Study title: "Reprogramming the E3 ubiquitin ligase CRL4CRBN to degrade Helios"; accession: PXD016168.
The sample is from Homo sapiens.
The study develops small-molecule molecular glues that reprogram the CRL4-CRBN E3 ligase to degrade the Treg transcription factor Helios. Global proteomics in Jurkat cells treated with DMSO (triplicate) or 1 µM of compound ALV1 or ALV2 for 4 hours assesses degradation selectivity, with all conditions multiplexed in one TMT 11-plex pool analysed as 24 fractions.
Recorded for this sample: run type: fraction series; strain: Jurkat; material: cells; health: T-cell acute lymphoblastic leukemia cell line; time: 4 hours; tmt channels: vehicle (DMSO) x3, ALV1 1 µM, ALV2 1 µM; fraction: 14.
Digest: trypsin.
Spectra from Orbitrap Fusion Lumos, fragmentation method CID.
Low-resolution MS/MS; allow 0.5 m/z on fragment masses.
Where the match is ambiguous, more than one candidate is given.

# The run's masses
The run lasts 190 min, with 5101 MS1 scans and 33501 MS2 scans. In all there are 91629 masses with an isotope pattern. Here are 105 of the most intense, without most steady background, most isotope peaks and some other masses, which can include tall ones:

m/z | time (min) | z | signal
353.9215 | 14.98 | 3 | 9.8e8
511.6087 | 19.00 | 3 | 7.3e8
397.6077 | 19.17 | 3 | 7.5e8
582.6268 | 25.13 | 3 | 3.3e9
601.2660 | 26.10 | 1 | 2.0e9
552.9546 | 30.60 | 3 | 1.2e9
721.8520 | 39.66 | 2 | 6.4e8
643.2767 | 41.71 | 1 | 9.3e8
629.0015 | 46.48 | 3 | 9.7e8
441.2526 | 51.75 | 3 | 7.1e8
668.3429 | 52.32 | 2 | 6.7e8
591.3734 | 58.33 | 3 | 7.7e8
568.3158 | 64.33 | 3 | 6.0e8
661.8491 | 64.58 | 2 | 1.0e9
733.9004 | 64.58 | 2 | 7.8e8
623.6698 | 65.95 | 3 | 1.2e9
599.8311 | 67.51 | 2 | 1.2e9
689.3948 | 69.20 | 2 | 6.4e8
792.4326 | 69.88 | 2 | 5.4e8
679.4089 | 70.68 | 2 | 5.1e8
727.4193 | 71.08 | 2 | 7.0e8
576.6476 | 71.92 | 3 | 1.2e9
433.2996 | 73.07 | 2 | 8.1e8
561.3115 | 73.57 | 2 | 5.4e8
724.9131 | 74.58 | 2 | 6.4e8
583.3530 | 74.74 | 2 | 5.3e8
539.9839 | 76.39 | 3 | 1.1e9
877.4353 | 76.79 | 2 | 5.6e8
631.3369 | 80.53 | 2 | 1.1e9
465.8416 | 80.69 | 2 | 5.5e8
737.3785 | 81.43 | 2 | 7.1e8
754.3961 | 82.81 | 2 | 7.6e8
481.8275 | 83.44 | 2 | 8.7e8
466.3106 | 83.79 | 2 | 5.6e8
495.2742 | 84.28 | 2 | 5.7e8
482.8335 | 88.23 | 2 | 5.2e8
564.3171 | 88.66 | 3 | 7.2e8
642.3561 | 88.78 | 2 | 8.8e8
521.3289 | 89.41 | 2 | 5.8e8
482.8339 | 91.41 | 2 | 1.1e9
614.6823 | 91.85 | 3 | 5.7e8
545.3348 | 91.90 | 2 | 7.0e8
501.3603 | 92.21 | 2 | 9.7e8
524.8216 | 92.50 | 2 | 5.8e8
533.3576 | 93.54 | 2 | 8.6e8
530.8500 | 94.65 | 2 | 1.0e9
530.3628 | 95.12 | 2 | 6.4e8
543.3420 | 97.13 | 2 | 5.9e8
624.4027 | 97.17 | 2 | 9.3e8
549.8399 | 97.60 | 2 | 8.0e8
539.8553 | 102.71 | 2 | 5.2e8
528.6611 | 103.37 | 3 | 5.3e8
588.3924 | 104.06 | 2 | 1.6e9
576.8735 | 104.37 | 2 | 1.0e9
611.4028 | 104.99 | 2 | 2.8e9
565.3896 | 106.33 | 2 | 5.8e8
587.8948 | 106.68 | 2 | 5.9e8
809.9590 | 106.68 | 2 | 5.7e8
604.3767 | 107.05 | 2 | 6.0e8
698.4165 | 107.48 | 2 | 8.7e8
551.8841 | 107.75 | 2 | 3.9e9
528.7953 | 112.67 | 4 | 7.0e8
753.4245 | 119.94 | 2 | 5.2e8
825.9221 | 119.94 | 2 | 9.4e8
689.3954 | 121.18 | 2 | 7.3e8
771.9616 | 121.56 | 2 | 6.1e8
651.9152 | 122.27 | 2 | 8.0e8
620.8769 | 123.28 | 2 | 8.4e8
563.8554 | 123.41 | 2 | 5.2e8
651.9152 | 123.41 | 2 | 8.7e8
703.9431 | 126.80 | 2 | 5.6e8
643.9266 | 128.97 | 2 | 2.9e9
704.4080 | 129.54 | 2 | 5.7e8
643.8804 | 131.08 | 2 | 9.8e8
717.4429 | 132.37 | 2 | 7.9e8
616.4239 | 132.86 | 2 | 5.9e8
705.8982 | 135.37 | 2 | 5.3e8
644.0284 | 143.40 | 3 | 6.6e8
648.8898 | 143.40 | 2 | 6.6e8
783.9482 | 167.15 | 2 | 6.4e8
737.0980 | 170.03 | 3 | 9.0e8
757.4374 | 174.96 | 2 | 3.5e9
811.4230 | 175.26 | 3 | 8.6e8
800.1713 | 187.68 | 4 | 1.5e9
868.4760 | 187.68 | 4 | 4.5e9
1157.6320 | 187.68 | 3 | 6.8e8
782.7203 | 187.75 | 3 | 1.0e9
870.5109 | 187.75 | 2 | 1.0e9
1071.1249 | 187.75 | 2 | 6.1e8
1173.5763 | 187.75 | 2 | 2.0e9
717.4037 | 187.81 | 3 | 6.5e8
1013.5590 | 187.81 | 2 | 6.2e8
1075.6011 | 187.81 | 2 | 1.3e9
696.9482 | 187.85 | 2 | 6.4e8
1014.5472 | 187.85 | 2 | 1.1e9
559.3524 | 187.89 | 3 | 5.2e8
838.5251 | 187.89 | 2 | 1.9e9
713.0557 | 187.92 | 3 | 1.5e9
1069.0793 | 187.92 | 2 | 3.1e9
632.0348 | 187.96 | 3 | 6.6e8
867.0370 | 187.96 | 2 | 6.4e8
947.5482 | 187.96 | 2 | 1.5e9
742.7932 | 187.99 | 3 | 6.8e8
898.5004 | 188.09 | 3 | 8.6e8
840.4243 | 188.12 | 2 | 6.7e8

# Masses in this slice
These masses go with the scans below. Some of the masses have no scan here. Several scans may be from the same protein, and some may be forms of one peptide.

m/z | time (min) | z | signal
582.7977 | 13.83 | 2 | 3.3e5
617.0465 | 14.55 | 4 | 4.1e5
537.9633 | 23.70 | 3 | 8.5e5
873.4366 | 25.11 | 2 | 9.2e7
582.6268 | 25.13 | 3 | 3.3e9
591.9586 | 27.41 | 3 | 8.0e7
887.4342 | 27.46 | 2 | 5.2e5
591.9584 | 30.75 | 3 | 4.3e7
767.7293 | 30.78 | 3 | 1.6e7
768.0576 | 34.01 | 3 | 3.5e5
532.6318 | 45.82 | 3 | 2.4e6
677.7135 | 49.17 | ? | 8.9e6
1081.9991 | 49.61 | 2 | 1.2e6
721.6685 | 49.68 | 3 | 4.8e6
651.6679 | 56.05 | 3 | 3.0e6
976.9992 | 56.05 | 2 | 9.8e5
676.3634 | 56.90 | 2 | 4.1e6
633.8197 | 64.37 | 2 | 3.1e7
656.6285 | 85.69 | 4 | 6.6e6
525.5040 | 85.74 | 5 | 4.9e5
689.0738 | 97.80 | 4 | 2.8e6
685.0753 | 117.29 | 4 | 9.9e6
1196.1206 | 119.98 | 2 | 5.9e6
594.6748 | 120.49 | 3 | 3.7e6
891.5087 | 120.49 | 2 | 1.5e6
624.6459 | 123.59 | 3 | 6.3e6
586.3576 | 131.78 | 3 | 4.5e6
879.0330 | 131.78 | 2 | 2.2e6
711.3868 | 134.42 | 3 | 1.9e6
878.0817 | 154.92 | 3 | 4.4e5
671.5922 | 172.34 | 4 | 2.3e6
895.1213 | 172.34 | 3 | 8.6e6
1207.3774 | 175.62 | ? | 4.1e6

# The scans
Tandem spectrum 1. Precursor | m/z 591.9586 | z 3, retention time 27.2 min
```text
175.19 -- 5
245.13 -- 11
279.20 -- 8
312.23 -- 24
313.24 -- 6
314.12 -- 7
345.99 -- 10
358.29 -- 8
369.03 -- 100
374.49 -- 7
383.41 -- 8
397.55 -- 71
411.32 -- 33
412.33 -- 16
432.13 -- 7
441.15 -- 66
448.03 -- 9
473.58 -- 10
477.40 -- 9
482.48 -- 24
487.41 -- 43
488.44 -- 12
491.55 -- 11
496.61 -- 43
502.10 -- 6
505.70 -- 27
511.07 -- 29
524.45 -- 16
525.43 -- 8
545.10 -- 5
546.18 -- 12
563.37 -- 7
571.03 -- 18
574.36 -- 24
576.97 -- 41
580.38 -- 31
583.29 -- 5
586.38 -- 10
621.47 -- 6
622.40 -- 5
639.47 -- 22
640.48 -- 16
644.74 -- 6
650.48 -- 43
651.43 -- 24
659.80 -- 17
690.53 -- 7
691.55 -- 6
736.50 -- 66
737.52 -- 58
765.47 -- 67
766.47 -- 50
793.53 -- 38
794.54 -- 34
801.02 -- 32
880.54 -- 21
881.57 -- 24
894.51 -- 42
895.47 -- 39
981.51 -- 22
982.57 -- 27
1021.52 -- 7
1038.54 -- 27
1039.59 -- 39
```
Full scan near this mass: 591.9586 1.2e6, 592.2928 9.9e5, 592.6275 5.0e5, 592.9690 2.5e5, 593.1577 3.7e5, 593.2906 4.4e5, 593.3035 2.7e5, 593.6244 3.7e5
Best hit: (tmt)-QEYDESGPS(fo)IVHR (0.90)
From: Actin, cytoplasmic 1 (ACTB, P60709) (or a close relative)
Labelled peaks: 175.19 -> y1; 312.23 -> y2; 411.32 -> y3; 524.45 -> y4; 639.47 -> y5; 736.50 -> y6; 369.03 -> y6 2+; 793.53 -> y7; 397.55 -> y7 2+; 880.54 -> y8; 441.15 -> y8 2+; 505.70 -> y9 2+; 358.29 -> b1; 487.41 -> b2; 650.48 -> b3; 765.47 -> b4; 894.51 -> b5; 448.03 -> b5 2+; 981.51 -> b6; 491.55 -> b6 2+; 1038.54 -> b7; 621.47 -> y5-H2O; 482.48 -> b6-H2O 2+; 1021.52 -> b7-NH3; 511.07 -> b7-H2O 2+; 586.38 -> p-H2O 3+; 488.44 -> b2 M+1; 651.43 -> b3 M+1

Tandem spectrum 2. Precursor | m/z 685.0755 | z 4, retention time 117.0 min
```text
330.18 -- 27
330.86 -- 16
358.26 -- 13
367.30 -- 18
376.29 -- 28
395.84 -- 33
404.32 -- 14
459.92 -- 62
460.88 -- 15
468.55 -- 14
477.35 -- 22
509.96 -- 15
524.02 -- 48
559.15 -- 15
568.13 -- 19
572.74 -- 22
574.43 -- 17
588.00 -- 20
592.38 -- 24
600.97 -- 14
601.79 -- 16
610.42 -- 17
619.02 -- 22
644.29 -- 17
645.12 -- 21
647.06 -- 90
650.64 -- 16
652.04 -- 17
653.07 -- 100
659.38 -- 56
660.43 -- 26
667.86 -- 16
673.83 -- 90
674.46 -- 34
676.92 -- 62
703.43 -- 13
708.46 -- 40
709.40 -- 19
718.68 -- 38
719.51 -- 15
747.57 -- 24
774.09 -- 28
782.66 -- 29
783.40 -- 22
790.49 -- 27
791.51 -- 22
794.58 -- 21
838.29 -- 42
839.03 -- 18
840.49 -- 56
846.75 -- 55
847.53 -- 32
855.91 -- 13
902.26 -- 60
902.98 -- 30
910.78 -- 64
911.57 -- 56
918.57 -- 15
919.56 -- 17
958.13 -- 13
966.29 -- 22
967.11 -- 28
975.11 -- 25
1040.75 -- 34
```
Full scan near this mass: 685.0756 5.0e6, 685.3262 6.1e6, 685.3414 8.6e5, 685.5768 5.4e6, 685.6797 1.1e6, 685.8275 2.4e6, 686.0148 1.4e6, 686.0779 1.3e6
Best hit: (tmt)-HYEMQQQQFQHLYQEWER (0.99)
From: YLP motif-containing protein 1 (YLPM1, P49750)
Labelled peaks: 747.57 -> y5; 645.12 -> y9 2+; 718.68 -> y10 2+; 782.66 -> y11 2+; 846.75 -> y12 2+; 910.78 -> y13 2+; 367.30 -> b1; 659.38 -> b3; 790.49 -> b4; 395.84 -> b4 2+; 918.57 -> b5; 459.92 -> b5 2+; 524.02 -> b6 2+; 588.00 -> b7 2+; 652.04 -> b8 2+; 660.43 -> b3 M+1

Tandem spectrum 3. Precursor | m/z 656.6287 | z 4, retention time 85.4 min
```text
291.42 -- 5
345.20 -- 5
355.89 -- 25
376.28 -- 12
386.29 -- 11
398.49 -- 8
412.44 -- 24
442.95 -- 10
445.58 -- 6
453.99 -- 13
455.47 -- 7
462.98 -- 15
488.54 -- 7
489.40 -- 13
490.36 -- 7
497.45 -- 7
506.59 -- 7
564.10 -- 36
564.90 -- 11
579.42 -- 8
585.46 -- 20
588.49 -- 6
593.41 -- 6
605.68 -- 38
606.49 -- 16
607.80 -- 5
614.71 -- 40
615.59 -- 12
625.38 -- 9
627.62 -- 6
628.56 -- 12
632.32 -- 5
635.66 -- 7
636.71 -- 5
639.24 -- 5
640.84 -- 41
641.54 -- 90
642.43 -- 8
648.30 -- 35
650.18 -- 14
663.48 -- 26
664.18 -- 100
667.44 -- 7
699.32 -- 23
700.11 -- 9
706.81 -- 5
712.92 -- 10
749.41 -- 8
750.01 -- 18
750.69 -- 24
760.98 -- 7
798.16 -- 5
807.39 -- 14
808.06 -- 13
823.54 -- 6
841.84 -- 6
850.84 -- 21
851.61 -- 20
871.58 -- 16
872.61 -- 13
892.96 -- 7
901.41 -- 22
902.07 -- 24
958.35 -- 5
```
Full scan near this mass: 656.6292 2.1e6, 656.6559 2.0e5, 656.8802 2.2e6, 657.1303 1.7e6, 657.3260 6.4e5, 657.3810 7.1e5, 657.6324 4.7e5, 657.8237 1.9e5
Best hit: (tmt)-DVHEITSDTAPK(tmt)PDAVLK(tmt) (0.99)
From: AT-rich interactive domain-containing protein 4B (ARID4B, Q4LE39)
Labelled peaks: 376.28 -> y1; 489.40 -> y2; 588.49 -> y3; 871.58 -> y6; 663.48 -> y8 2+; 699.32 -> y9 2+; 749.41 -> y10 2+; 807.39 -> y11 2+; 850.84 -> y12 2+; 901.41 -> y13 2+; 345.20 -> b1; 355.89 -> b4 2+; 823.54 -> b5; 412.44 -> b5 2+; 462.98 -> b6 2+; 564.10 -> b8 2+; 614.71 -> b9 2+; 641.54 -> y4-H2O; 640.84 -> b10-H2O 2+

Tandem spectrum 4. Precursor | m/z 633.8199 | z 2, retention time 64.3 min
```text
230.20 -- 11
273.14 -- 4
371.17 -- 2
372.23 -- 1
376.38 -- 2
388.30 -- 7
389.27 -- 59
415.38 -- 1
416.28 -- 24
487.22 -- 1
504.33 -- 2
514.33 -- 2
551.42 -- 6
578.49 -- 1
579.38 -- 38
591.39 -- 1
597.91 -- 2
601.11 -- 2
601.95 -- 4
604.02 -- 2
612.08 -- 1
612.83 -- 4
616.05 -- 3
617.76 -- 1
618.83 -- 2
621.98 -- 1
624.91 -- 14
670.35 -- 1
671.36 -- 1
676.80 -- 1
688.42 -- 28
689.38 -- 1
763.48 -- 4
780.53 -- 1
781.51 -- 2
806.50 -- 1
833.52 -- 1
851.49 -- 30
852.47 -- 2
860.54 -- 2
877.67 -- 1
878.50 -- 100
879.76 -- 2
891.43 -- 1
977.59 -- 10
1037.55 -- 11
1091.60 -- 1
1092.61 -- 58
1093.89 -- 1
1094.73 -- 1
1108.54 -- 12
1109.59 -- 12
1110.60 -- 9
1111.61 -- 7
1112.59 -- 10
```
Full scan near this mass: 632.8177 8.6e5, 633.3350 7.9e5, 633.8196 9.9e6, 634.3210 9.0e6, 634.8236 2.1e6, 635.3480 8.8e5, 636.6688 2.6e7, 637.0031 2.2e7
Best hit: (tmt)-WYPSDVDR (0.99)
From: YLP motif-containing protein 1 (YLPM1, P49750)
Labelled peaks: 389.27 -> y3; 688.42 -> y6; 851.49 -> y7; 416.28 -> b1; 579.38 -> b2; 763.48 -> b4; 878.50 -> b5; 977.59 -> b6; 1092.61 -> b7; 273.14 -> y2-NH3; 388.30 -> a1; 551.42 -> a2; 624.91 -> p-H2O 2+; 689.38 -> y6 M+1; 852.47 -> y7 M+1

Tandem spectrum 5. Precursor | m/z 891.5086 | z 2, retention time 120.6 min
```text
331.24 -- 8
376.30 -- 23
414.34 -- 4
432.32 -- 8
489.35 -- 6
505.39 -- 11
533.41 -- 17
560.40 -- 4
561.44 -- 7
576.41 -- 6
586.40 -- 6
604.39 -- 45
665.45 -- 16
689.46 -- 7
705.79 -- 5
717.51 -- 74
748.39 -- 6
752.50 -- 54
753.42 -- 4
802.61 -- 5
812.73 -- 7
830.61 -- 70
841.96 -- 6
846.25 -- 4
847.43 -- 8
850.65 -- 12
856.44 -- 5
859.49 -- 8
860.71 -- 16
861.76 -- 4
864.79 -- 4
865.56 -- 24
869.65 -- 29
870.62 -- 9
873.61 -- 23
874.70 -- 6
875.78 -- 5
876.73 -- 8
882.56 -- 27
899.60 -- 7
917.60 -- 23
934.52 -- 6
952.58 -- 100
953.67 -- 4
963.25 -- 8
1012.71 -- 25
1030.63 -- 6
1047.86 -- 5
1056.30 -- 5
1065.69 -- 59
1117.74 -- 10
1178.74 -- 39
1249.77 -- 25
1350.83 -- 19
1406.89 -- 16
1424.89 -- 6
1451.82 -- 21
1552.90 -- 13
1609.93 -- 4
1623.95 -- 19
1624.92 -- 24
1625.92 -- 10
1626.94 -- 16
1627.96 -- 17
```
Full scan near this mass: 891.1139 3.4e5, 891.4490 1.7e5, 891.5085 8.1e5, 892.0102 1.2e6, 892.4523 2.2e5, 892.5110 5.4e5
Best hit: (tmt)-TTTALISLSC(cam)EK(tmt) (0.99)
From: DNA repair and recombination protein RAD54B (RAD54B, Q9Y620)
Labelled peaks: 376.30 -> y1; 665.45 -> y3; 752.50 -> y4; 865.56 -> y5; 952.58 -> y6; 1065.69 -> y7; 1178.74 -> y8; 1249.77 -> y9; 1350.83 -> y10; 1451.82 -> y11; 331.24 -> b1; 432.32 -> b2; 533.41 -> b3; 604.39 -> b4; 717.51 -> b5; 830.61 -> b6; 917.60 -> b7; 1030.63 -> b8; 1117.74 -> b9; 1406.89 -> b11; 847.43 -> y5-H2O; 934.52 -> y6-H2O; 414.34 -> b2-H2O; 586.40 -> b4-H2O; 812.73 -> b6-H2O; 899.60 -> b7-H2O; 1012.71 -> b8-H2O; 576.41 -> a4; 689.46 -> a5; 802.61 -> a6; 505.39 -> y2 or a3; 882.56 -> p-H2O 2+; 753.42 -> y4 M+1; 953.67 -> y6 M+1

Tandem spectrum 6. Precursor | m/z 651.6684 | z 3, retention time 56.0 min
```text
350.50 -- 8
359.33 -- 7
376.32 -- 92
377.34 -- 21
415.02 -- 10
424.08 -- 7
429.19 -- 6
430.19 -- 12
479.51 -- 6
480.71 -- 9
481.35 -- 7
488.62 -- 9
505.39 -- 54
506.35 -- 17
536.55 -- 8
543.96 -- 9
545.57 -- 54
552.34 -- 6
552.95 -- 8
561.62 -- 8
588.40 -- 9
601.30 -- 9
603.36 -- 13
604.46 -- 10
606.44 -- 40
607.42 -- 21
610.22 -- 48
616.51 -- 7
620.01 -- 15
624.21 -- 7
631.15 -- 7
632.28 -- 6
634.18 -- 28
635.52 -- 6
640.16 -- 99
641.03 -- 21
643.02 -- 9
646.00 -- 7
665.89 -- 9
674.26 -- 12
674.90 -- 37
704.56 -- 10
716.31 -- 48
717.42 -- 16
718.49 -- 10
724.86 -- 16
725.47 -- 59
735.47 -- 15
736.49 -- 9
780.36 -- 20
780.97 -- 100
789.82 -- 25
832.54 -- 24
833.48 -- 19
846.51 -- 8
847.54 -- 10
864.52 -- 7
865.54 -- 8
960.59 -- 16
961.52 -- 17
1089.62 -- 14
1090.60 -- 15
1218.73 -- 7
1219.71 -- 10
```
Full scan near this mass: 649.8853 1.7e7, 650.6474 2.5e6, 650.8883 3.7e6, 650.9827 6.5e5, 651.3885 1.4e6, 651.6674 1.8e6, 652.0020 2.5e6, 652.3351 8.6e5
Best hit: (tmt)-LMETQQEEETEK(tmt) (0.99)
From: cGMP-inhibited 3',5'-cyclic phosphodiesterase 3B (PDE3B, Q13370)
Labelled peaks: 376.32 -> y1; 505.39 -> y2; 606.44 -> y3; 735.47 -> y4; 864.52 -> y5; 561.62 -> y7 2+; 603.36 -> b3; 704.56 -> b4; 832.54 -> b5; 960.59 -> b6; 480.71 -> b6 2+; 1089.62 -> b7; 545.57 -> b7 2+; 1218.73 -> b8; 610.22 -> b8 2+; 674.26 -> b9 2+; 724.86 -> b10 2+; 359.33 -> y1-NH3; 588.40 -> y3-H2O; 846.51 -> y5-H2O; 847.54 -> y5-NH3; 552.34 -> y7-H2O 2+; 616.51 -> y8-H2O 2+; 536.55 -> b7-H2O 2+; 646.00 -> p-H2O 3+; 377.34 -> y1 M+1; 506.35 -> y2 M+1; 607.42 -> y3 M+1; 736.49 -> y4 M+1

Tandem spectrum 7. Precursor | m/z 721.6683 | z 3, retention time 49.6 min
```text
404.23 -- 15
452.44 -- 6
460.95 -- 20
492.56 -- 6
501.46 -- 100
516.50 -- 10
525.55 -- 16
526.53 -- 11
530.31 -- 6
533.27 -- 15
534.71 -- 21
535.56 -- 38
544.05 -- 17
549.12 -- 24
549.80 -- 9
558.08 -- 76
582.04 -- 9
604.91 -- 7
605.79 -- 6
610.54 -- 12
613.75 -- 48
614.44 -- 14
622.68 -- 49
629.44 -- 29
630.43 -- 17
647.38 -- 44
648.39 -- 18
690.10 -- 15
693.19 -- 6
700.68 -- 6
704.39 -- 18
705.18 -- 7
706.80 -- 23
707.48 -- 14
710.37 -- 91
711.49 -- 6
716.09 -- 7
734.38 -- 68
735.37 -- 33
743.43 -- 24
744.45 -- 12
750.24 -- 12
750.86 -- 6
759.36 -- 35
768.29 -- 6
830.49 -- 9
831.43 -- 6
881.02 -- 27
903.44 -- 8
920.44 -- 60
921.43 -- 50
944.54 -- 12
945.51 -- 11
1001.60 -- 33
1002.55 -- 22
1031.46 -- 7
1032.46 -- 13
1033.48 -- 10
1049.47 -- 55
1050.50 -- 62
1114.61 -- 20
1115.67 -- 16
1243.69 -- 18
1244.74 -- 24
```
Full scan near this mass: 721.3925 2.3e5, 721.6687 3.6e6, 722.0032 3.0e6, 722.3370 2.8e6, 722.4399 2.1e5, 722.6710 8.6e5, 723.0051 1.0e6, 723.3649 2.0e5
Best hit: (tmt)-ANDVNSNGIEWSNENDR (0.99)
From: cGMP-inhibited 3',5'-cyclic phosphodiesterase 3B (PDE3B, Q13370)
Labelled peaks: 404.23 -> y3; 533.27 -> y4; 647.38 -> y5; 734.38 -> y6; 920.44 -> y7; 460.95 -> y7 2+; 1049.47 -> y8; 525.55 -> y8 2+; 582.04 -> y9 2+; 610.54 -> y10 2+; 530.31 -> b3; 629.44 -> b4; 743.43 -> b5; 830.49 -> b6; 944.54 -> b7; 1001.60 -> b8; 501.46 -> b8 2+; 1114.61 -> b9; 558.08 -> b9 2+; 1243.69 -> b10; 622.68 -> b10 2+; 903.44 -> y7-NH3; 1031.46 -> y8-H2O; 1032.46 -> y8-NH3; 648.39 -> y5 M+1; 735.37 -> y6 M+1; 744.45 -> b5 M+1; 1002.55 -> b8 M+1; 1033.48 -> y8-NH3 M+1; 1115.67 -> b9 M+1

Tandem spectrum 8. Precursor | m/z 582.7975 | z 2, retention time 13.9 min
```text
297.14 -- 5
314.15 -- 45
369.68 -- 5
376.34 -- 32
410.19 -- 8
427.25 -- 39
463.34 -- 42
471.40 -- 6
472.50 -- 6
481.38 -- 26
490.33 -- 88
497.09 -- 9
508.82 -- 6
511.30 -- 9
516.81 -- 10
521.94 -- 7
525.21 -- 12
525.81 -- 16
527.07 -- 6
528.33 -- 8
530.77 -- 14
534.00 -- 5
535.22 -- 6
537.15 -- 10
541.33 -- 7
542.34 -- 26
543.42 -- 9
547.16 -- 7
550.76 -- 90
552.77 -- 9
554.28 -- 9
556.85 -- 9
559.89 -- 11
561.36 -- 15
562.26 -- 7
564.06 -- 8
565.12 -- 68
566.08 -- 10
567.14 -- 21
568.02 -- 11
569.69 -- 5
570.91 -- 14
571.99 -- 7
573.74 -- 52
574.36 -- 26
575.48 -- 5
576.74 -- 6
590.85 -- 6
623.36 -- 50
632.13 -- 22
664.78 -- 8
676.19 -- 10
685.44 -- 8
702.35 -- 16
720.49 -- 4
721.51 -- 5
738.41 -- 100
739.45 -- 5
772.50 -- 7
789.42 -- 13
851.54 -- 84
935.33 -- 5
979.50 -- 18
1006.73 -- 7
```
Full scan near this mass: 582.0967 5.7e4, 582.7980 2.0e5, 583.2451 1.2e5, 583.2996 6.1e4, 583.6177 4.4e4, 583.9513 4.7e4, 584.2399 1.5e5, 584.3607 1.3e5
Best hit: NAQLDC(cam)SK(tmt) (0.99)
From: Methionine adenosyltransferase 2 subunit beta (MAT2B, Q9NZL9)
Labelled peaks: 376.34 -> y1; 463.34 -> y2; 623.36 -> y3; 738.41 -> y4; 369.68 -> y4 2+; 851.54 -> y5; 979.50 -> y6; 490.33 -> y6 2+; 525.81 -> y7 2+; 314.15 -> b3; 427.25 -> b4; 542.34 -> b5; 702.35 -> b6; 789.42 -> b7; 720.49 -> y4-H2O; 297.14 -> b3-NH3; 410.19 -> b4-NH3; 525.21 -> b5-NH3; 685.44 -> b6-NH3; 573.74 -> p-H2O 2+; 543.42 -> b5 M+1; 739.45 -> y4 M+1

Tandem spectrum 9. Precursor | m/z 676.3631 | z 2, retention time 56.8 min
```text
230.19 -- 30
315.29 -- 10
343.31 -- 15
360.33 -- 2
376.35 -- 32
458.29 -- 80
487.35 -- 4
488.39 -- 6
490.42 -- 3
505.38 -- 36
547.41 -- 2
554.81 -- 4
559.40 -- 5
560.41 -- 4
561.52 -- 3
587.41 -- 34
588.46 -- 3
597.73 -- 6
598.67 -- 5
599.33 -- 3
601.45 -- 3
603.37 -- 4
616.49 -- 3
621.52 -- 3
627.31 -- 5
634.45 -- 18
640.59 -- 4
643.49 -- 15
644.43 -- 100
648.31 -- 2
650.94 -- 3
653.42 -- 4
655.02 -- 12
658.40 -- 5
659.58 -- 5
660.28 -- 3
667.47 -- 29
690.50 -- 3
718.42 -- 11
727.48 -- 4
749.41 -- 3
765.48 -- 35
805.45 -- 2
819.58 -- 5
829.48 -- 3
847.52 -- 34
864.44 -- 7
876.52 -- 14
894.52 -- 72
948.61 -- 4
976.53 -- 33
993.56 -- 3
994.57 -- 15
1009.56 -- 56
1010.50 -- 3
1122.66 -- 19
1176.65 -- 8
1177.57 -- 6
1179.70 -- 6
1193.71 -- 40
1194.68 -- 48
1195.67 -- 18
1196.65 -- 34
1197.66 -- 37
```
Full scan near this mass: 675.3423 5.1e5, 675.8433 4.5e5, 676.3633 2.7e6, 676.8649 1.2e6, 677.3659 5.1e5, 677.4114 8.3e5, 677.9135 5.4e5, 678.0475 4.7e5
Best hit: (tmt)-IDEMEEK(tmt) (0.99)
From: Sarcolemmal membrane-associated protein (SLMAP, Q14BN4)
Labelled peaks: 376.35 -> y1; 505.38 -> y2; 634.45 -> y3; 765.48 -> y4; 894.52 -> y5; 1009.56 -> y6; 343.31 -> b1; 458.29 -> b2; 587.41 -> b3; 718.42 -> b4; 847.52 -> b5; 976.53 -> b6; 487.35 -> y2-H2O; 488.39 -> y2-NH3; 616.49 -> y3-H2O; 876.52 -> y5-H2O; 829.48 -> b5-H2O; 315.29 -> a1; 559.40 -> a3; 690.50 -> a4; 819.58 -> a5; 948.61 -> a6; 667.47 -> p-H2O 2+; 588.46 -> b3 M+1; 1010.50 -> y6 M+1

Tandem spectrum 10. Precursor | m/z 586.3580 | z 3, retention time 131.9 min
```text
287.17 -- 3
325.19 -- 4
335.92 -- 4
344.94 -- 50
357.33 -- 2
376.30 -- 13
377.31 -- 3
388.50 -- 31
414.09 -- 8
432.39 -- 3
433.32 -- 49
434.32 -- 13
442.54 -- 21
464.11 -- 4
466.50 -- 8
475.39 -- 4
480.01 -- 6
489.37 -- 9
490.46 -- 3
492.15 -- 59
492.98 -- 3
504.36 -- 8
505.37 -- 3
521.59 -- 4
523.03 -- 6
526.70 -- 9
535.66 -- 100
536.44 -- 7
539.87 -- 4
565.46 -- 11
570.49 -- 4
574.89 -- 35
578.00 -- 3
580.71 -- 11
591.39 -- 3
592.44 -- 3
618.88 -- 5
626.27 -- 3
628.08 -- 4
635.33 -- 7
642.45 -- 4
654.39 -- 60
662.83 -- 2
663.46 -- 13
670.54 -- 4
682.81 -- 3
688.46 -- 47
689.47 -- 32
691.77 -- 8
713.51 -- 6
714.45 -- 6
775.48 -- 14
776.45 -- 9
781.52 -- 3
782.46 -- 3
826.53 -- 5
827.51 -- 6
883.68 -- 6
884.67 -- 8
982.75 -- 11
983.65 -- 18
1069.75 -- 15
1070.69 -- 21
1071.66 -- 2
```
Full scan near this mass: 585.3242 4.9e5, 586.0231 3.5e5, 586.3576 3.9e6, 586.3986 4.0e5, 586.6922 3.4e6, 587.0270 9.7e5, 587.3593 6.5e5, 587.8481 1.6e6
Best hit: (tmt)-EAGLILGVSPSAGK(tmt) (0.99)
From: DnaJ homolog subfamily C member 15 (DNAJC15, Q9Y5T4)
Labelled peaks: 376.30 -> y1; 433.32 -> y2; 504.36 -> y3; 591.39 -> y4; 688.46 -> y5; 344.94 -> y5 2+; 775.48 -> y6; 388.50 -> y6 2+; 466.50 -> y8 2+; 523.03 -> y9 2+; 713.51 -> b5; 826.53 -> b6; 883.68 -> b7; 442.54 -> b7 2+; 982.75 -> b8; 492.15 -> b8 2+; 1069.75 -> b9; 535.66 -> b9 2+; 574.89 -> b10-H2O 2+; 580.71 -> p-H2O 3+; 377.31 -> y1 M+1; 434.32 -> y2 M+1; 505.37 -> y3 M+1

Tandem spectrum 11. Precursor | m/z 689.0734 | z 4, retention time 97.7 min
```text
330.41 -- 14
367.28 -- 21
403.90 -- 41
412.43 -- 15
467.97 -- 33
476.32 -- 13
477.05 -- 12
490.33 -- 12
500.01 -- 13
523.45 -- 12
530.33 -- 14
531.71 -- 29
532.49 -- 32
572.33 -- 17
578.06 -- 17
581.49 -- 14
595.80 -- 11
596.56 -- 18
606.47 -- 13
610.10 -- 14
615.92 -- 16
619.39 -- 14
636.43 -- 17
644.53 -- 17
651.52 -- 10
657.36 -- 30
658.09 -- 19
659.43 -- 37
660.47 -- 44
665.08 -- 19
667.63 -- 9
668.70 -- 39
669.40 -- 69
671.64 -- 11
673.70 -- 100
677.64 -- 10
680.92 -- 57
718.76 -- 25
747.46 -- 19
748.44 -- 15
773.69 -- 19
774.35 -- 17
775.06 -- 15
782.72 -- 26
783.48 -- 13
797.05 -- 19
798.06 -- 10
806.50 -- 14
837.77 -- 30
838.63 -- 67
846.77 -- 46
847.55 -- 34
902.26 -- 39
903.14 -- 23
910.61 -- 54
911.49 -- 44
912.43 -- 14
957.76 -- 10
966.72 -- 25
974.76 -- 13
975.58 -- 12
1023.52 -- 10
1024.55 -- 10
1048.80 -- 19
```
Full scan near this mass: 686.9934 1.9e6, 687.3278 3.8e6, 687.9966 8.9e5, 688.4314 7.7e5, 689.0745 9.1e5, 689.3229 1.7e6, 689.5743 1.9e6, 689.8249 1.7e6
Relative to scan 2, this peptide measures about 15.99 Da heavier. Shared peaks include scan 2's b1, b3, y5, y10 2+, y11 2+ and y12 2+. Shifted by that mass, divided by the ion's charge: that scan's b4 to 806.50, b4 2+ to 403.90, b5 2+ to 467.97, b7 2+ to 595.80.
Best hit: (tmt)-HYEM(ox)QQQQFQHLYQEWER (0.99)
From: YLP motif-containing protein 1 (YLPM1, P49750)
Labelled peaks: 490.33 -> y3; 619.39 -> y4; 747.46 -> y5; 1023.52 -> y7; 718.76 -> y10 2+; 782.72 -> y11 2+; 846.77 -> y12 2+; 974.76 -> y14 2+; 367.28 -> b1; 530.33 -> b2; 659.43 -> b3; 330.41 -> b3 2+; 806.50 -> b4; 403.90 -> b4 2+; 467.97 -> b5 2+; 595.80 -> b7 2+; 910.61 -> y6 or y13 2+

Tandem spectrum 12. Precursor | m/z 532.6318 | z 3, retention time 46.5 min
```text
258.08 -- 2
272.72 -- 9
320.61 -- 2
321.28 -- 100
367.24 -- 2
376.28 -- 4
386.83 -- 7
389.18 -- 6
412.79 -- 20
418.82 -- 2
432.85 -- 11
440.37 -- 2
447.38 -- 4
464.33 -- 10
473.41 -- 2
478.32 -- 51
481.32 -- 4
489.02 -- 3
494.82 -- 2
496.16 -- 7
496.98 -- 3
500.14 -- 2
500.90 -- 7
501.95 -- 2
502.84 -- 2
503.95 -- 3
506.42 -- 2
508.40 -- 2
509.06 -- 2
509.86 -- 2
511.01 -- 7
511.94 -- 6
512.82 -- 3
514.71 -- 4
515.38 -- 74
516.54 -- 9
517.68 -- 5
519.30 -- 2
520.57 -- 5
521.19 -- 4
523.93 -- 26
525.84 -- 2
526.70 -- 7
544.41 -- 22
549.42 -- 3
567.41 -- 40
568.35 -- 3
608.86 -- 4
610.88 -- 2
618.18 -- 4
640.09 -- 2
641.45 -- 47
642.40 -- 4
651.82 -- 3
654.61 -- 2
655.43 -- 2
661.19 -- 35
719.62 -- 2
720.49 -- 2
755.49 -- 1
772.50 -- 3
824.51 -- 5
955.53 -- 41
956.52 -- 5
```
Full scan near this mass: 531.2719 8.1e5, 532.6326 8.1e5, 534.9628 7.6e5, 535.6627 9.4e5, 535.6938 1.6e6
Best hit: (tmt)-HTVPC(cam)MPPAK(tmt) (0.99)
From: Targeting protein for Xklp2 (TPX2, Q9ULW0)
Labelled peaks: 376.28 -> y1; 447.38 -> y2; 544.41 -> y3; 272.72 -> y3 2+; 641.45 -> y4; 321.28 -> y4 2+; 772.50 -> y5; 386.83 -> y5 2+; 515.38 -> y7 2+; 367.24 -> b1; 567.41 -> b3; 824.51 -> b5; 412.79 -> b5 2+; 955.53 -> b6; 478.32 -> b6 2+; 549.42 -> b3-H2O; 568.35 -> b3 M+1; 642.40 -> y4 M+1; 956.52 -> b6 M+1

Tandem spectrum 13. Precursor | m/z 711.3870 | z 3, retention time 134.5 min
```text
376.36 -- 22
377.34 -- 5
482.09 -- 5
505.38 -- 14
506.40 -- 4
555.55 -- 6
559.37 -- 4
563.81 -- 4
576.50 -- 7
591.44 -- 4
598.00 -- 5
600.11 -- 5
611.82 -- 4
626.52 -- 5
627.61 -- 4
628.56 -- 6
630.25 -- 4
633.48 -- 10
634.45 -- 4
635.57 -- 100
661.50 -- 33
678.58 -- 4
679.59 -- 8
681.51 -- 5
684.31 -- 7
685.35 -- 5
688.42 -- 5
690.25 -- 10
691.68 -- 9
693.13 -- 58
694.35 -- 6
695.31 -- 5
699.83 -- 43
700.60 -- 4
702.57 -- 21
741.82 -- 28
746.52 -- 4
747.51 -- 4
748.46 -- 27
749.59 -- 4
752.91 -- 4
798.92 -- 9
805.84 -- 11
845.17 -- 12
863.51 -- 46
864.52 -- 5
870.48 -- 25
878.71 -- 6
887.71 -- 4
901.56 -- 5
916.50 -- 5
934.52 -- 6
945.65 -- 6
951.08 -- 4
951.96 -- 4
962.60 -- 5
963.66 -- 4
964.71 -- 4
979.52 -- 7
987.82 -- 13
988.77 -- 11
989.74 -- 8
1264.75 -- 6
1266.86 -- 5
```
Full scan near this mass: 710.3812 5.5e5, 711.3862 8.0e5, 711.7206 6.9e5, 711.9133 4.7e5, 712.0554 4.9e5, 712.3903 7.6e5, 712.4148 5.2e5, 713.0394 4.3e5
Best hit: (tmt)-AGFAGDDAPRAVFPSIVGR (0.99)
From: Actin, cytoplasmic 1 (ACTB, P60709) (or a close relative)
Labelled peaks: 628.56 -> y6; 945.65 -> y9; 600.11 -> y11 2+; 635.57 -> y12 2+; 693.13 -> y13 2+; 505.38 -> b3; 576.50 -> b4; 633.48 -> b5; 748.46 -> b6; 863.51 -> b7; 934.52 -> b8; 679.59 -> b12 2+; 845.17 -> b15 2+; 901.56 -> b16 2+; 951.08 -> b17 2+; 741.82 -> y14-H2O 2+ or y14-NH3 2+; 805.84 -> y16-H2O 2+ or y16-NH3 2+; 506.40 -> b3 M+1; 634.45 -> b5 M+1; 749.59 -> b6 M+1; 864.52 -> b7 M+1

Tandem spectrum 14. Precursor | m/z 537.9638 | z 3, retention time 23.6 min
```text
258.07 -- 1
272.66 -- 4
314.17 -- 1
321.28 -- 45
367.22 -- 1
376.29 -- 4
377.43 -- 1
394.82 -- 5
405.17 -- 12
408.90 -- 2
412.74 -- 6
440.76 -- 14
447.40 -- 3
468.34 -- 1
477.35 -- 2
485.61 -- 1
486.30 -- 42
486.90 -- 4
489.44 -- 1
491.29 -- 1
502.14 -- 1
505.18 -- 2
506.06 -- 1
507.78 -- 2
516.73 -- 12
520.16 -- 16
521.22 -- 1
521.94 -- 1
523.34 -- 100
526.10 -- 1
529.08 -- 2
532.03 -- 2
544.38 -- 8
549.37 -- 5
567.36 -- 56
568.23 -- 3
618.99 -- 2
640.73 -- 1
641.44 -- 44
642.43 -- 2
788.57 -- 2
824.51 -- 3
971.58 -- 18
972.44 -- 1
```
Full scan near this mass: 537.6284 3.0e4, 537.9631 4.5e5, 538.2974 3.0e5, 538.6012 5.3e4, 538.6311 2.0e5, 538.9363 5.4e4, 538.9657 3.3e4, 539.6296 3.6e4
Relative to scan 12, the neutral mass is about 16.00 Da heavier. Recurring here: scan 12's b5, b5 2+, y1, y2, y3, y3 2+, y4 and y4 2+. Shifted by that mass, divided by the ion's charge: that scan's b6 to 971.58, b6 2+ to 486.30, y5 2+ to 394.82, y7 2+ to 523.34.
Best hit: (tmt)-HTVPC(cam)M(ox)PPAK(tmt) (0.99)
From: Targeting protein for Xklp2 (TPX2, Q9ULW0)
Labelled peaks: 376.29 -> y1; 447.40 -> y2; 544.38 -> y3; 272.66 -> y3 2+; 641.44 -> y4; 321.28 -> y4 2+; 394.82 -> y5 2+; 523.34 -> y7 2+; 567.36 -> b3; 824.51 -> b5; 412.74 -> b5 2+; 971.58 -> b6; 486.30 -> b6 2+; 549.37 -> b3-H2O; 377.43 -> y1 M+1; 568.23 -> b3 M+1; 642.43 -> y4 M+1; 972.44 -> b6 M+1

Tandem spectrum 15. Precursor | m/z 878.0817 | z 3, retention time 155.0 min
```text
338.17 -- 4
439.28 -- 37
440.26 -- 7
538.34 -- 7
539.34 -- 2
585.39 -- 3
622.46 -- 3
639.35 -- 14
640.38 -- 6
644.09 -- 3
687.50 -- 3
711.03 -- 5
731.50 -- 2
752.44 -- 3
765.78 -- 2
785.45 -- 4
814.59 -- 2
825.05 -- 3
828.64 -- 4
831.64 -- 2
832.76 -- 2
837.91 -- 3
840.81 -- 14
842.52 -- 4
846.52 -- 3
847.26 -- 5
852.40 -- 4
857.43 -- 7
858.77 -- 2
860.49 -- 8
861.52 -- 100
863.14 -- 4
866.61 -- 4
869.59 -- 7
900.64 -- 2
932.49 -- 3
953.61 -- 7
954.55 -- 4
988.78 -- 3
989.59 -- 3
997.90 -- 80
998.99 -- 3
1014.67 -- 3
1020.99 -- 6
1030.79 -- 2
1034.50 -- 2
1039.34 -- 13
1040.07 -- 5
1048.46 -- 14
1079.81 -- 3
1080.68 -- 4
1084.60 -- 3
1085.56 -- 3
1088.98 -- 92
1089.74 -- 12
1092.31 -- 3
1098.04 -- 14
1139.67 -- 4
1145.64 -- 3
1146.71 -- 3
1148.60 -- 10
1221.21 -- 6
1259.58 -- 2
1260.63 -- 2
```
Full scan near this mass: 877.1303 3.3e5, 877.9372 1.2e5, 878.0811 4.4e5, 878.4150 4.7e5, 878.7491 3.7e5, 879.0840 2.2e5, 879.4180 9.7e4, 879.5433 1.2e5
Best hit: (tmt)-LIEAEDNMN(deam)C(cam)QMSNITVTYR (0.60); alternatively (tmt)-LIEAEDN(deam)MNC(cam)QMSNITVTYR (0.15); alternatively (tmt)-LIEAEDNMNC(cam)Q(deam)MSNITVTYR (0.15)
From: Small nuclear ribonucleoprotein Sm D3 (SNRPD3, P62318)
Labelled peaks for the first candidate: 338.17 -> y2; 439.28 -> y3; 538.34 -> y4; 639.35 -> y5; 752.44 -> y6; 953.61 -> y8; 1084.60 -> y9; 1088.98 -> y18 2+; 585.39 -> b3; 785.45 -> b5; 900.64 -> b6; 1014.67 -> b7; 840.81 -> b12 2+; 997.90 -> b15 2+; 1048.46 -> b16 2+; 1039.34 -> b16-H2O 2+; 440.26 -> y3 M+1; 539.34 -> y4 M+1; 640.38 -> y5 M+1; 954.55 -> y8 M+1

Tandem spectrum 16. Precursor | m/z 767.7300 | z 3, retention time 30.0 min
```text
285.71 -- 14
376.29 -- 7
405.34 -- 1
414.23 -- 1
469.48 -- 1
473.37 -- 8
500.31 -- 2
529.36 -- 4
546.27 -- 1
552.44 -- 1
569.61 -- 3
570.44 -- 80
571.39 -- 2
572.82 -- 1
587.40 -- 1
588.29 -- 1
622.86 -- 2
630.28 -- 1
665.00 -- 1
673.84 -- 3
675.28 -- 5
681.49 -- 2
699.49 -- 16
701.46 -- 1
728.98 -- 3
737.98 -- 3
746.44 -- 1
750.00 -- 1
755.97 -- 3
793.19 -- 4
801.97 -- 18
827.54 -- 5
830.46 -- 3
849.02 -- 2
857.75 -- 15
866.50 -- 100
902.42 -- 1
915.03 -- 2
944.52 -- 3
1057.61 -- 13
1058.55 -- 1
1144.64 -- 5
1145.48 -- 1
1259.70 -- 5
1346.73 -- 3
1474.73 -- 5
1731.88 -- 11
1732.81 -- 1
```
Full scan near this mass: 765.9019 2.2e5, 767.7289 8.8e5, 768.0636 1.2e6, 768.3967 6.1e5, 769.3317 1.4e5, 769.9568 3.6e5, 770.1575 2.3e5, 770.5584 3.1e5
Best hit: (tmt)-AAQSNENLSDSQQEPPK(tmt) (0.99)
From: YLP motif-containing protein 1 (YLPM1, P49750)
Labelled peaks: 376.29 -> y1; 473.37 -> y2; 570.44 -> y3; 285.71 -> y3 2+; 699.49 -> y4; 827.54 -> y5; 622.86 -> y9 2+; 500.31 -> b3; 587.40 -> b4; 701.46 -> b5; 830.46 -> b6; 944.52 -> b7; 1057.61 -> b8; 529.36 -> b8 2+; 1144.64 -> b9; 1259.70 -> b10; 1346.73 -> b11; 673.84 -> b11 2+; 1474.73 -> b12; 737.98 -> b12 2+; 801.97 -> b13 2+; 1731.88 -> b14; 866.50 -> b14 2+; 849.02 -> y13-H2O 2+; 728.98 -> b12-H2O 2+; 857.75 -> b14-H2O 2+ or y13 2+; 571.39 -> y3 M+1; 1058.55 -> b8 M+1; 1145.48 -> b9 M+1; 1732.81 -> b14 M+1

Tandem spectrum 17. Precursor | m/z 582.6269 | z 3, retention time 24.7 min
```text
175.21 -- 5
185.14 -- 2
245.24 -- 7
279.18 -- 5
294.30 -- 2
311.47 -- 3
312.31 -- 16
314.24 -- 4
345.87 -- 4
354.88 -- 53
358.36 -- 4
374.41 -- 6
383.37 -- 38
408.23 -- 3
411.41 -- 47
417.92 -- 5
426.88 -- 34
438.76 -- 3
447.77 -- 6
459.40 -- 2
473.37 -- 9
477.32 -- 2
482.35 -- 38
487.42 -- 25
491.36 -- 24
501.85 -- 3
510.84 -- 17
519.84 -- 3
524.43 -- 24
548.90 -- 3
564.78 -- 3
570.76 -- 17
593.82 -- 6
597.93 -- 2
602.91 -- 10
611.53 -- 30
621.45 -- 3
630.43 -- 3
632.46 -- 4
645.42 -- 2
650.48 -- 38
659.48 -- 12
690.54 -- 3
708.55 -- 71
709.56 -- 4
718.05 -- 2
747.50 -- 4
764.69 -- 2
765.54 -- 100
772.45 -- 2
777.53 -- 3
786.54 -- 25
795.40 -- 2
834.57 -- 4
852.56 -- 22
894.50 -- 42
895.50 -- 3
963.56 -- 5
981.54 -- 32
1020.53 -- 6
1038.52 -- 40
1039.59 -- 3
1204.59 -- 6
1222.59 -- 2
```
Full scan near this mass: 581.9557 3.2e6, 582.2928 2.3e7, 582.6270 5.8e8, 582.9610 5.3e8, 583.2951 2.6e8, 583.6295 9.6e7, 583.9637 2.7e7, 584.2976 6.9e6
Relative to scan 1, this peptide measures about 28.00 Da lighter. Recurring here: scan 1's b2, b3, b5, b7, y1, y2, y3 and y4. Moved by the same mass, divided by the ion's charge: scan 1's y5 to 611.53, y6 to 708.55, y6 2+ to 354.88, y7 to 765.54, y7 2+ to 383.37.
Best hit: (tmt)-QEYDESGPSIVHR (0.99)
From: Actin, cytoplasmic 1 (ACTB, P60709) (or a close relative)
Labelled peaks: 175.21 -> y1; 312.31 -> y2; 411.41 -> y3; 524.43 -> y4; 611.53 -> y5; 708.55 -> y6; 354.88 -> y6 2+; 765.54 -> y7; 383.37 -> y7 2+; 852.56 -> y8; 426.88 -> y8 2+; 548.90 -> y10 2+; 630.43 -> y11 2+; 358.36 -> b1; 487.42 -> b2; 650.48 -> b3; 894.50 -> b5; 1038.52 -> b7; 519.84 -> b7 2+; 1222.59 -> b9; 718.05 -> b11 2+; 786.54 -> b12 2+; 294.30 -> y2-H2O; 690.54 -> y6-H2O; 834.57 -> y8-H2O; 621.45 -> y11-H2O 2+; 632.46 -> b3-H2O; 1020.53 -> b7-H2O; 510.84 -> b7-H2O 2+; 1204.59 -> b9-H2O; 602.91 -> b9-H2O 2+; 659.48 -> b10-H2O 2+; 777.53 -> b12-H2O 2+; 459.40 -> a2; 482.35 -> b6-H2O 2+ or y9-H2O 2+; 491.36 -> y9 2+ or b6 2+; 981.54 -> b6 or y9; 709.56 -> y6 M+1; 895.50 -> b5 M+1; 1039.59 -> b7 M+1

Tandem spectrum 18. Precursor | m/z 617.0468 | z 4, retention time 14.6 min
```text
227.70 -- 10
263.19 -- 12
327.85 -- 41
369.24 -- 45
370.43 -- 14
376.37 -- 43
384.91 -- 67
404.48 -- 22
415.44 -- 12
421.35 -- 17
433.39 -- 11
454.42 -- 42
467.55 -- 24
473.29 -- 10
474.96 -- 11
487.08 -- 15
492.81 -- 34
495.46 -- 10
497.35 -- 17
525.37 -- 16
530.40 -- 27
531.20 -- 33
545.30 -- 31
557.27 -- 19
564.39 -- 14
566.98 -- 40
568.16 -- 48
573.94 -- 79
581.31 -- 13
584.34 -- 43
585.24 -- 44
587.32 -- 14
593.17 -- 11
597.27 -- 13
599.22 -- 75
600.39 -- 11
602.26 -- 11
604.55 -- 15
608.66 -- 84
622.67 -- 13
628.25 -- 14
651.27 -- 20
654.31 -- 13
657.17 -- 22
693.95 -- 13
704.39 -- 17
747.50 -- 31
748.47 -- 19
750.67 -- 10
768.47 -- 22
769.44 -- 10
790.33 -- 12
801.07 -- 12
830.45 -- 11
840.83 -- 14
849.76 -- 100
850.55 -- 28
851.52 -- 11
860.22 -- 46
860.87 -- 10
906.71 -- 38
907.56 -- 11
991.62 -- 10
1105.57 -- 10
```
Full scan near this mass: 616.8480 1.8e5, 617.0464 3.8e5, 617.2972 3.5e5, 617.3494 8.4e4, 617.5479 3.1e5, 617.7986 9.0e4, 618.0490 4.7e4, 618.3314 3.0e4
Best hit: (tmt)-SHAENPTASHVDNEYSQPPR (0.99)
From: T-cell surface glycoprotein CD5 (CD5, P06127)
Labelled peaks: 369.24 -> y3; 497.35 -> y4; 584.34 -> y5; 747.50 -> y6; 1105.57 -> y9; 750.67 -> y13 2+; 801.07 -> y14 2+; 849.76 -> y15 2+; 566.98 -> y15 3+; 906.71 -> y16 2+; 227.70 -> b2 2+; 525.37 -> b3; 263.19 -> b3 2+; 654.31 -> b4; 327.85 -> b4 2+; 768.47 -> b5; 384.91 -> b5 2+; 433.39 -> b6 2+; 492.81 -> b12 3+; 860.22 -> b14 2+; 573.94 -> b14 3+; 454.42 -> b2 or b11 3+; 370.43 -> y3 M+1; 748.47 -> y6 M+1; 769.44 -> b5 M+1

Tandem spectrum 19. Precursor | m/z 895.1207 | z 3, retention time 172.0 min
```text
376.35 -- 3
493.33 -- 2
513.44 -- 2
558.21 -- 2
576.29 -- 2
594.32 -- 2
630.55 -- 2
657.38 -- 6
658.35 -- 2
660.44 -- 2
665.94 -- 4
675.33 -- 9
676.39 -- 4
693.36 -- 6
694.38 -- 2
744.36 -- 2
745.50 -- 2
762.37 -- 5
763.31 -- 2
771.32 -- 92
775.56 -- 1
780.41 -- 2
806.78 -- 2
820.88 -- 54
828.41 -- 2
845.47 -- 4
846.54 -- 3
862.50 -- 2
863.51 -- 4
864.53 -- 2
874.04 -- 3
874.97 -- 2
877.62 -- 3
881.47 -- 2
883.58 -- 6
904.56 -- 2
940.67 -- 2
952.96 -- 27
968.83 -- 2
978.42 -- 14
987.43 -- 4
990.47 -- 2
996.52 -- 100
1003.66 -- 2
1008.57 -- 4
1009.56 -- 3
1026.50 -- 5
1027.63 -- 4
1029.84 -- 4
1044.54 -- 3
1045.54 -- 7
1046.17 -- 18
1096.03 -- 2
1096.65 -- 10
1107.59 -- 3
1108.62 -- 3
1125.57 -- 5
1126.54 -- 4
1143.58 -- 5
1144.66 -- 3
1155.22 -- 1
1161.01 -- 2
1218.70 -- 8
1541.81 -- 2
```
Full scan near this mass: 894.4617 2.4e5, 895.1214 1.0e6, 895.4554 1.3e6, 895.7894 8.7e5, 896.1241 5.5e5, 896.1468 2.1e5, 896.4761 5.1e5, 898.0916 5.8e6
Best hit: TFDETVSTYVPLAQQVEDFHK(tmt) (0.99)
From: Targeting protein for Xklp2 (TPX2, Q9ULW0)
Labelled peaks: 376.35 -> y1; 665.94 -> y9 2+; 771.32 -> y11 2+; 820.88 -> y12 2+; 952.96 -> y14 2+; 996.52 -> y15 2+; 1045.54 -> y16 2+; 1096.03 -> y17 2+; 693.36 -> b6; 1044.54 -> b9; 1143.58 -> b10; 675.33 -> b6-H2O; 863.51 -> b8-H2O; 1026.50 -> b9-H2O; 1125.57 -> b10-H2O; 676.39 -> b6-H2O M+1; 694.38 -> b6 M+1; 864.53 -> b8-H2O M+1; 1126.54 -> b10-H2O M+1; 1144.66 -> b10 M+1

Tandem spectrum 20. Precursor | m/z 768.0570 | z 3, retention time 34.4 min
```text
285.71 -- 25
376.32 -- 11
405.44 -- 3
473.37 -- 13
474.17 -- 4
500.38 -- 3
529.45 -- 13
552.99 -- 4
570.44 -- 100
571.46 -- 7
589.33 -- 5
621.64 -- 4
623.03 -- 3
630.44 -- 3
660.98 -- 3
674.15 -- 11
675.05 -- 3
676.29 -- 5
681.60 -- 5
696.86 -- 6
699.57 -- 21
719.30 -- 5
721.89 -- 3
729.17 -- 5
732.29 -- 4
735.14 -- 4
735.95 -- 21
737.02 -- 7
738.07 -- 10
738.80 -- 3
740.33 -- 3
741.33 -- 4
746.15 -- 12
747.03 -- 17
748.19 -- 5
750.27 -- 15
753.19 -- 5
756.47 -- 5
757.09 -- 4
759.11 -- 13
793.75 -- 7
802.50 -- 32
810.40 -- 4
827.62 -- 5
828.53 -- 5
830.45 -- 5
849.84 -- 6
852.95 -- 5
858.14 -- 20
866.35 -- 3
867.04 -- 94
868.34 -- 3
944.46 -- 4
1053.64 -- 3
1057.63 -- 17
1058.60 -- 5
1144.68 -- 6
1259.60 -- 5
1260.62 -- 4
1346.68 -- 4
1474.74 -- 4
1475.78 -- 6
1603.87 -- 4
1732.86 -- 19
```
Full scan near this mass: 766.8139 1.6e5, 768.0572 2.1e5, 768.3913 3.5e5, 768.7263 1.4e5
Against scan 16, this peptide measures about 0.98 Da heavier. The peaks in common include scan 16's b11 2+, b12, b12 2+, y1, y2, y3, y3 2+ and y4.
Best hit: (tmt)-AAQSNENLSDSQQ(deam)EPPK(tmt) (0.70); alternatively (tmt)-AAQSNENLSDSQ(deam)QEPPK(tmt) (0.30)
From: YLP motif-containing protein 1 (YLPM1, P49750)
Labelled peaks for the first candidate: 376.32 -> y1; 473.37 -> y2; 570.44 -> y3; 285.71 -> y3 2+; 699.57 -> y4; 828.53 -> y5; 500.38 -> b3; 830.45 -> b6; 944.46 -> b7; 1057.63 -> b8; 529.45 -> b8 2+; 1144.68 -> b9; 1259.60 -> b10; 630.44 -> b10 2+; 1346.68 -> b11; 674.15 -> b11 2+; 1474.74 -> b12; 738.07 -> b12 2+; 1603.87 -> b13; 802.50 -> b13 2+; 1732.86 -> b14; 867.04 -> b14 2+; 858.14 -> b14-H2O 2+; 474.17 -> y2 M+1; 571.46 -> y3 M+1; 1058.60 -> b8 M+1; 1260.62 -> b10 M+1

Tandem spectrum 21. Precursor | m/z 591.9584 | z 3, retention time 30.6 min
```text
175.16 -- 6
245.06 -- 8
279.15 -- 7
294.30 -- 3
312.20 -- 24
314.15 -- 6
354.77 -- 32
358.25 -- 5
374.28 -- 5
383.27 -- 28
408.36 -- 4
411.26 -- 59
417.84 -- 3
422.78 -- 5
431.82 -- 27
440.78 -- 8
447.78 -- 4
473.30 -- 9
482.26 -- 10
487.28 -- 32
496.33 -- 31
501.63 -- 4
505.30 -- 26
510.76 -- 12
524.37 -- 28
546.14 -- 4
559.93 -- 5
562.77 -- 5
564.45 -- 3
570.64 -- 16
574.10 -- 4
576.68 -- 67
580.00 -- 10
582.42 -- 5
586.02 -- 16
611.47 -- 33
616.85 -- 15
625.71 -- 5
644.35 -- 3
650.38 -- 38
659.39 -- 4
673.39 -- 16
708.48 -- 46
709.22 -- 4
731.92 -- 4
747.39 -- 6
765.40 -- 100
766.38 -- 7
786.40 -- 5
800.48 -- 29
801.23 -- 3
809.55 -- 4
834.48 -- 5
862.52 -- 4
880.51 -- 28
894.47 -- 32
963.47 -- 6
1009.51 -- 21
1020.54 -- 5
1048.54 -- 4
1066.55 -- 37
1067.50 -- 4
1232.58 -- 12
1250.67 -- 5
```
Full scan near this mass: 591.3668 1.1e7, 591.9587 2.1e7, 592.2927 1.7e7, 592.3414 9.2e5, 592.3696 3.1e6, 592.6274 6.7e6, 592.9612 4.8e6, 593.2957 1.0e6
The same precursor as scan 1, but 3 min later. A modification may sit on another residue here, which would move the fragments between the two sites. The peaks in common include that scan's b3, b5, y1, y2, y3, y4, y8 and y8 2+.
Best hit: (tmt)-QEYDES(fo)GPSIVHR (0.80)
From: Actin, cytoplasmic 1 (ACTB, P60709) (or a close relative), if the peptide is right
Labelled peaks: 175.16 -> y1; 312.20 -> y2; 411.26 -> y3; 524.37 -> y4; 611.47 -> y5; 708.48 -> y6; 354.77 -> y6 2+; 383.27 -> y7 2+; 880.51 -> y8; 440.78 -> y8 2+; 562.77 -> y10 2+; 644.35 -> y11 2+; 473.30 -> y12 3+; 358.25 -> b1; 487.28 -> b2; 650.38 -> b3; 894.47 -> b5; 1066.55 -> b7; 582.42 -> b8 2+; 1250.67 -> b9; 625.71 -> b9 2+; 731.92 -> b11 2+; 800.48 -> b12 2+; 862.52 -> y8-H2O; 431.82 -> y8-H2O 2+; 1048.54 -> b7-H2O; 1232.58 -> b9-H2O; 616.85 -> b9-H2O 2+; 673.39 -> b10-H2O 2+; 496.33 -> b6-H2O 2+ or y9-H2O 2+; 505.30 -> y9 2+ or b6 2+; 765.40 -> b4 or y7; 1009.51 -> y9 or b6; 586.02 -> p-H2O 3+; 1067.50 -> b7 M+1

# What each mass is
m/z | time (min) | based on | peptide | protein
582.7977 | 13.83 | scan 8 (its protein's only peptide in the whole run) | NAQLDC(cam)SK(tmt) | MAT2B (rests on one peptide)
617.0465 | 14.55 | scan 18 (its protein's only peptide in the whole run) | (tmt)-SHAENPTASHVDNEYSQPPR | CD5 (rests on one peptide)
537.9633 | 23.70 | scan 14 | (tmt)-HTVPC(cam)M(ox)PPAK(tmt) | TPX2
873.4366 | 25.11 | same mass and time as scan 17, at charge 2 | (tmt)-QEYDESGPSIVHR | ACTB (or a close relative)
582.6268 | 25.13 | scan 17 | (tmt)-QEYDESGPSIVHR | ACTB (or a close relative)
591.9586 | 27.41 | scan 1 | (tmt)-QEYDESGPS(fo)IVHR | ACTB (or a close relative)
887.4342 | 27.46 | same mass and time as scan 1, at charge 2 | (tmt)-QEYDESGPS(fo)IVHR | ACTB (or a close relative)
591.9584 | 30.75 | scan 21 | (tmt)-QEYDES(fo)GPSIVHR (uncertain) | ACTB (or a close relative), if the peptide is right
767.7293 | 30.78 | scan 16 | (tmt)-AAQSNENLSDSQQEPPK(tmt) | YLPM1
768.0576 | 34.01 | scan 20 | (tmt)-AAQSNENLSDSQQ(deam)EPPK(tmt) (site uncertain) | YLPM1
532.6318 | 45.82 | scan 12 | (tmt)-HTVPC(cam)MPPAK(tmt) | TPX2
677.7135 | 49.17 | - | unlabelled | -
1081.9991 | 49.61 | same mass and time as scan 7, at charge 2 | (tmt)-ANDVNSNGIEWSNENDR | PDE3B
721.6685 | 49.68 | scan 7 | (tmt)-ANDVNSNGIEWSNENDR | PDE3B
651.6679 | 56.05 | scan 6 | (tmt)-LMETQQEEETEK(tmt) | PDE3B
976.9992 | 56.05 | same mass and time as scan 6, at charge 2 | (tmt)-LMETQQEEETEK(tmt) | PDE3B
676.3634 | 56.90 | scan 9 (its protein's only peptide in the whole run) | (tmt)-IDEMEEK(tmt) | SLMAP (rests on one peptide)
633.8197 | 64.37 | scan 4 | (tmt)-WYPSDVDR | YLPM1
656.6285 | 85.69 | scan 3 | (tmt)-DVHEITSDTAPK(tmt)PDAVLK(tmt) | ARID4B
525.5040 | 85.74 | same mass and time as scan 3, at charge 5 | (tmt)-DVHEITSDTAPK(tmt)PDAVLK(tmt) | ARID4B
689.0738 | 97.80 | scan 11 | (tmt)-HYEM(ox)QQQQFQHLYQEWER | YLPM1
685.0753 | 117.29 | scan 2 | (tmt)-HYEMQQQQFQHLYQEWER | YLPM1
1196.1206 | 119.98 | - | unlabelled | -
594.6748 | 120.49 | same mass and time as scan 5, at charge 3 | (tmt)-TTTALISLSC(cam)EK(tmt) | RAD54B
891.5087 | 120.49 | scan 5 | (tmt)-TTTALISLSC(cam)EK(tmt) | RAD54B
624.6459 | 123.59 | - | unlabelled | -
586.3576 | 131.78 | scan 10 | (tmt)-EAGLILGVSPSAGK(tmt) | DNAJC15
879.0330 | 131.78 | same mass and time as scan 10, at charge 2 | (tmt)-EAGLILGVSPSAGK(tmt) | DNAJC15
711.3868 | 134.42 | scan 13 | (tmt)-AGFAGDDAPRAVFPSIVGR | ACTB (or a close relative)
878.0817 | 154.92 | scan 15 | (tmt)-LIEAEDNMN(deam)C(cam)QMSNITVTYR (site uncertain) | SNRPD3
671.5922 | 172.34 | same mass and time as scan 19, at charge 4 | TFDETVSTYVPLAQQVEDFHK(tmt) | TPX2
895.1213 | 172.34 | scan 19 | TFDETVSTYVPLAQQVEDFHK(tmt) | TPX2
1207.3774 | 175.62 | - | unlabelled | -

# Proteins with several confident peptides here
- Scans 1, 13 and 17: 2 peptides of Actin, cytoplasmic 1 (ACTB, P60709). These scans cover residues 19-37 and 360-372 of its 375 residues. Each could also come from a close relative. Scan 21 may belong here too.
- Scans 2, 4, 11, 16 and 20: 3 peptides of YLP motif-containing protein 1 (YLPM1, P49750). These scans cover residues 440-457, 895-911 and 1405-1412 of its 2146 residues.
- Scans 6 and 7: 2 peptides of cGMP-inhibited 3',5'-cyclic phosphodiesterase 3B (PDE3B, Q13370). These scans cover residues 616-627 and 909-925 of its 1112 residues.
- Scans 12, 14 and 19: 2 peptides of Targeting protein for Xklp2 (TPX2, Q9ULW0). These scans cover residues 194-203 and 316-336 of its 747 residues.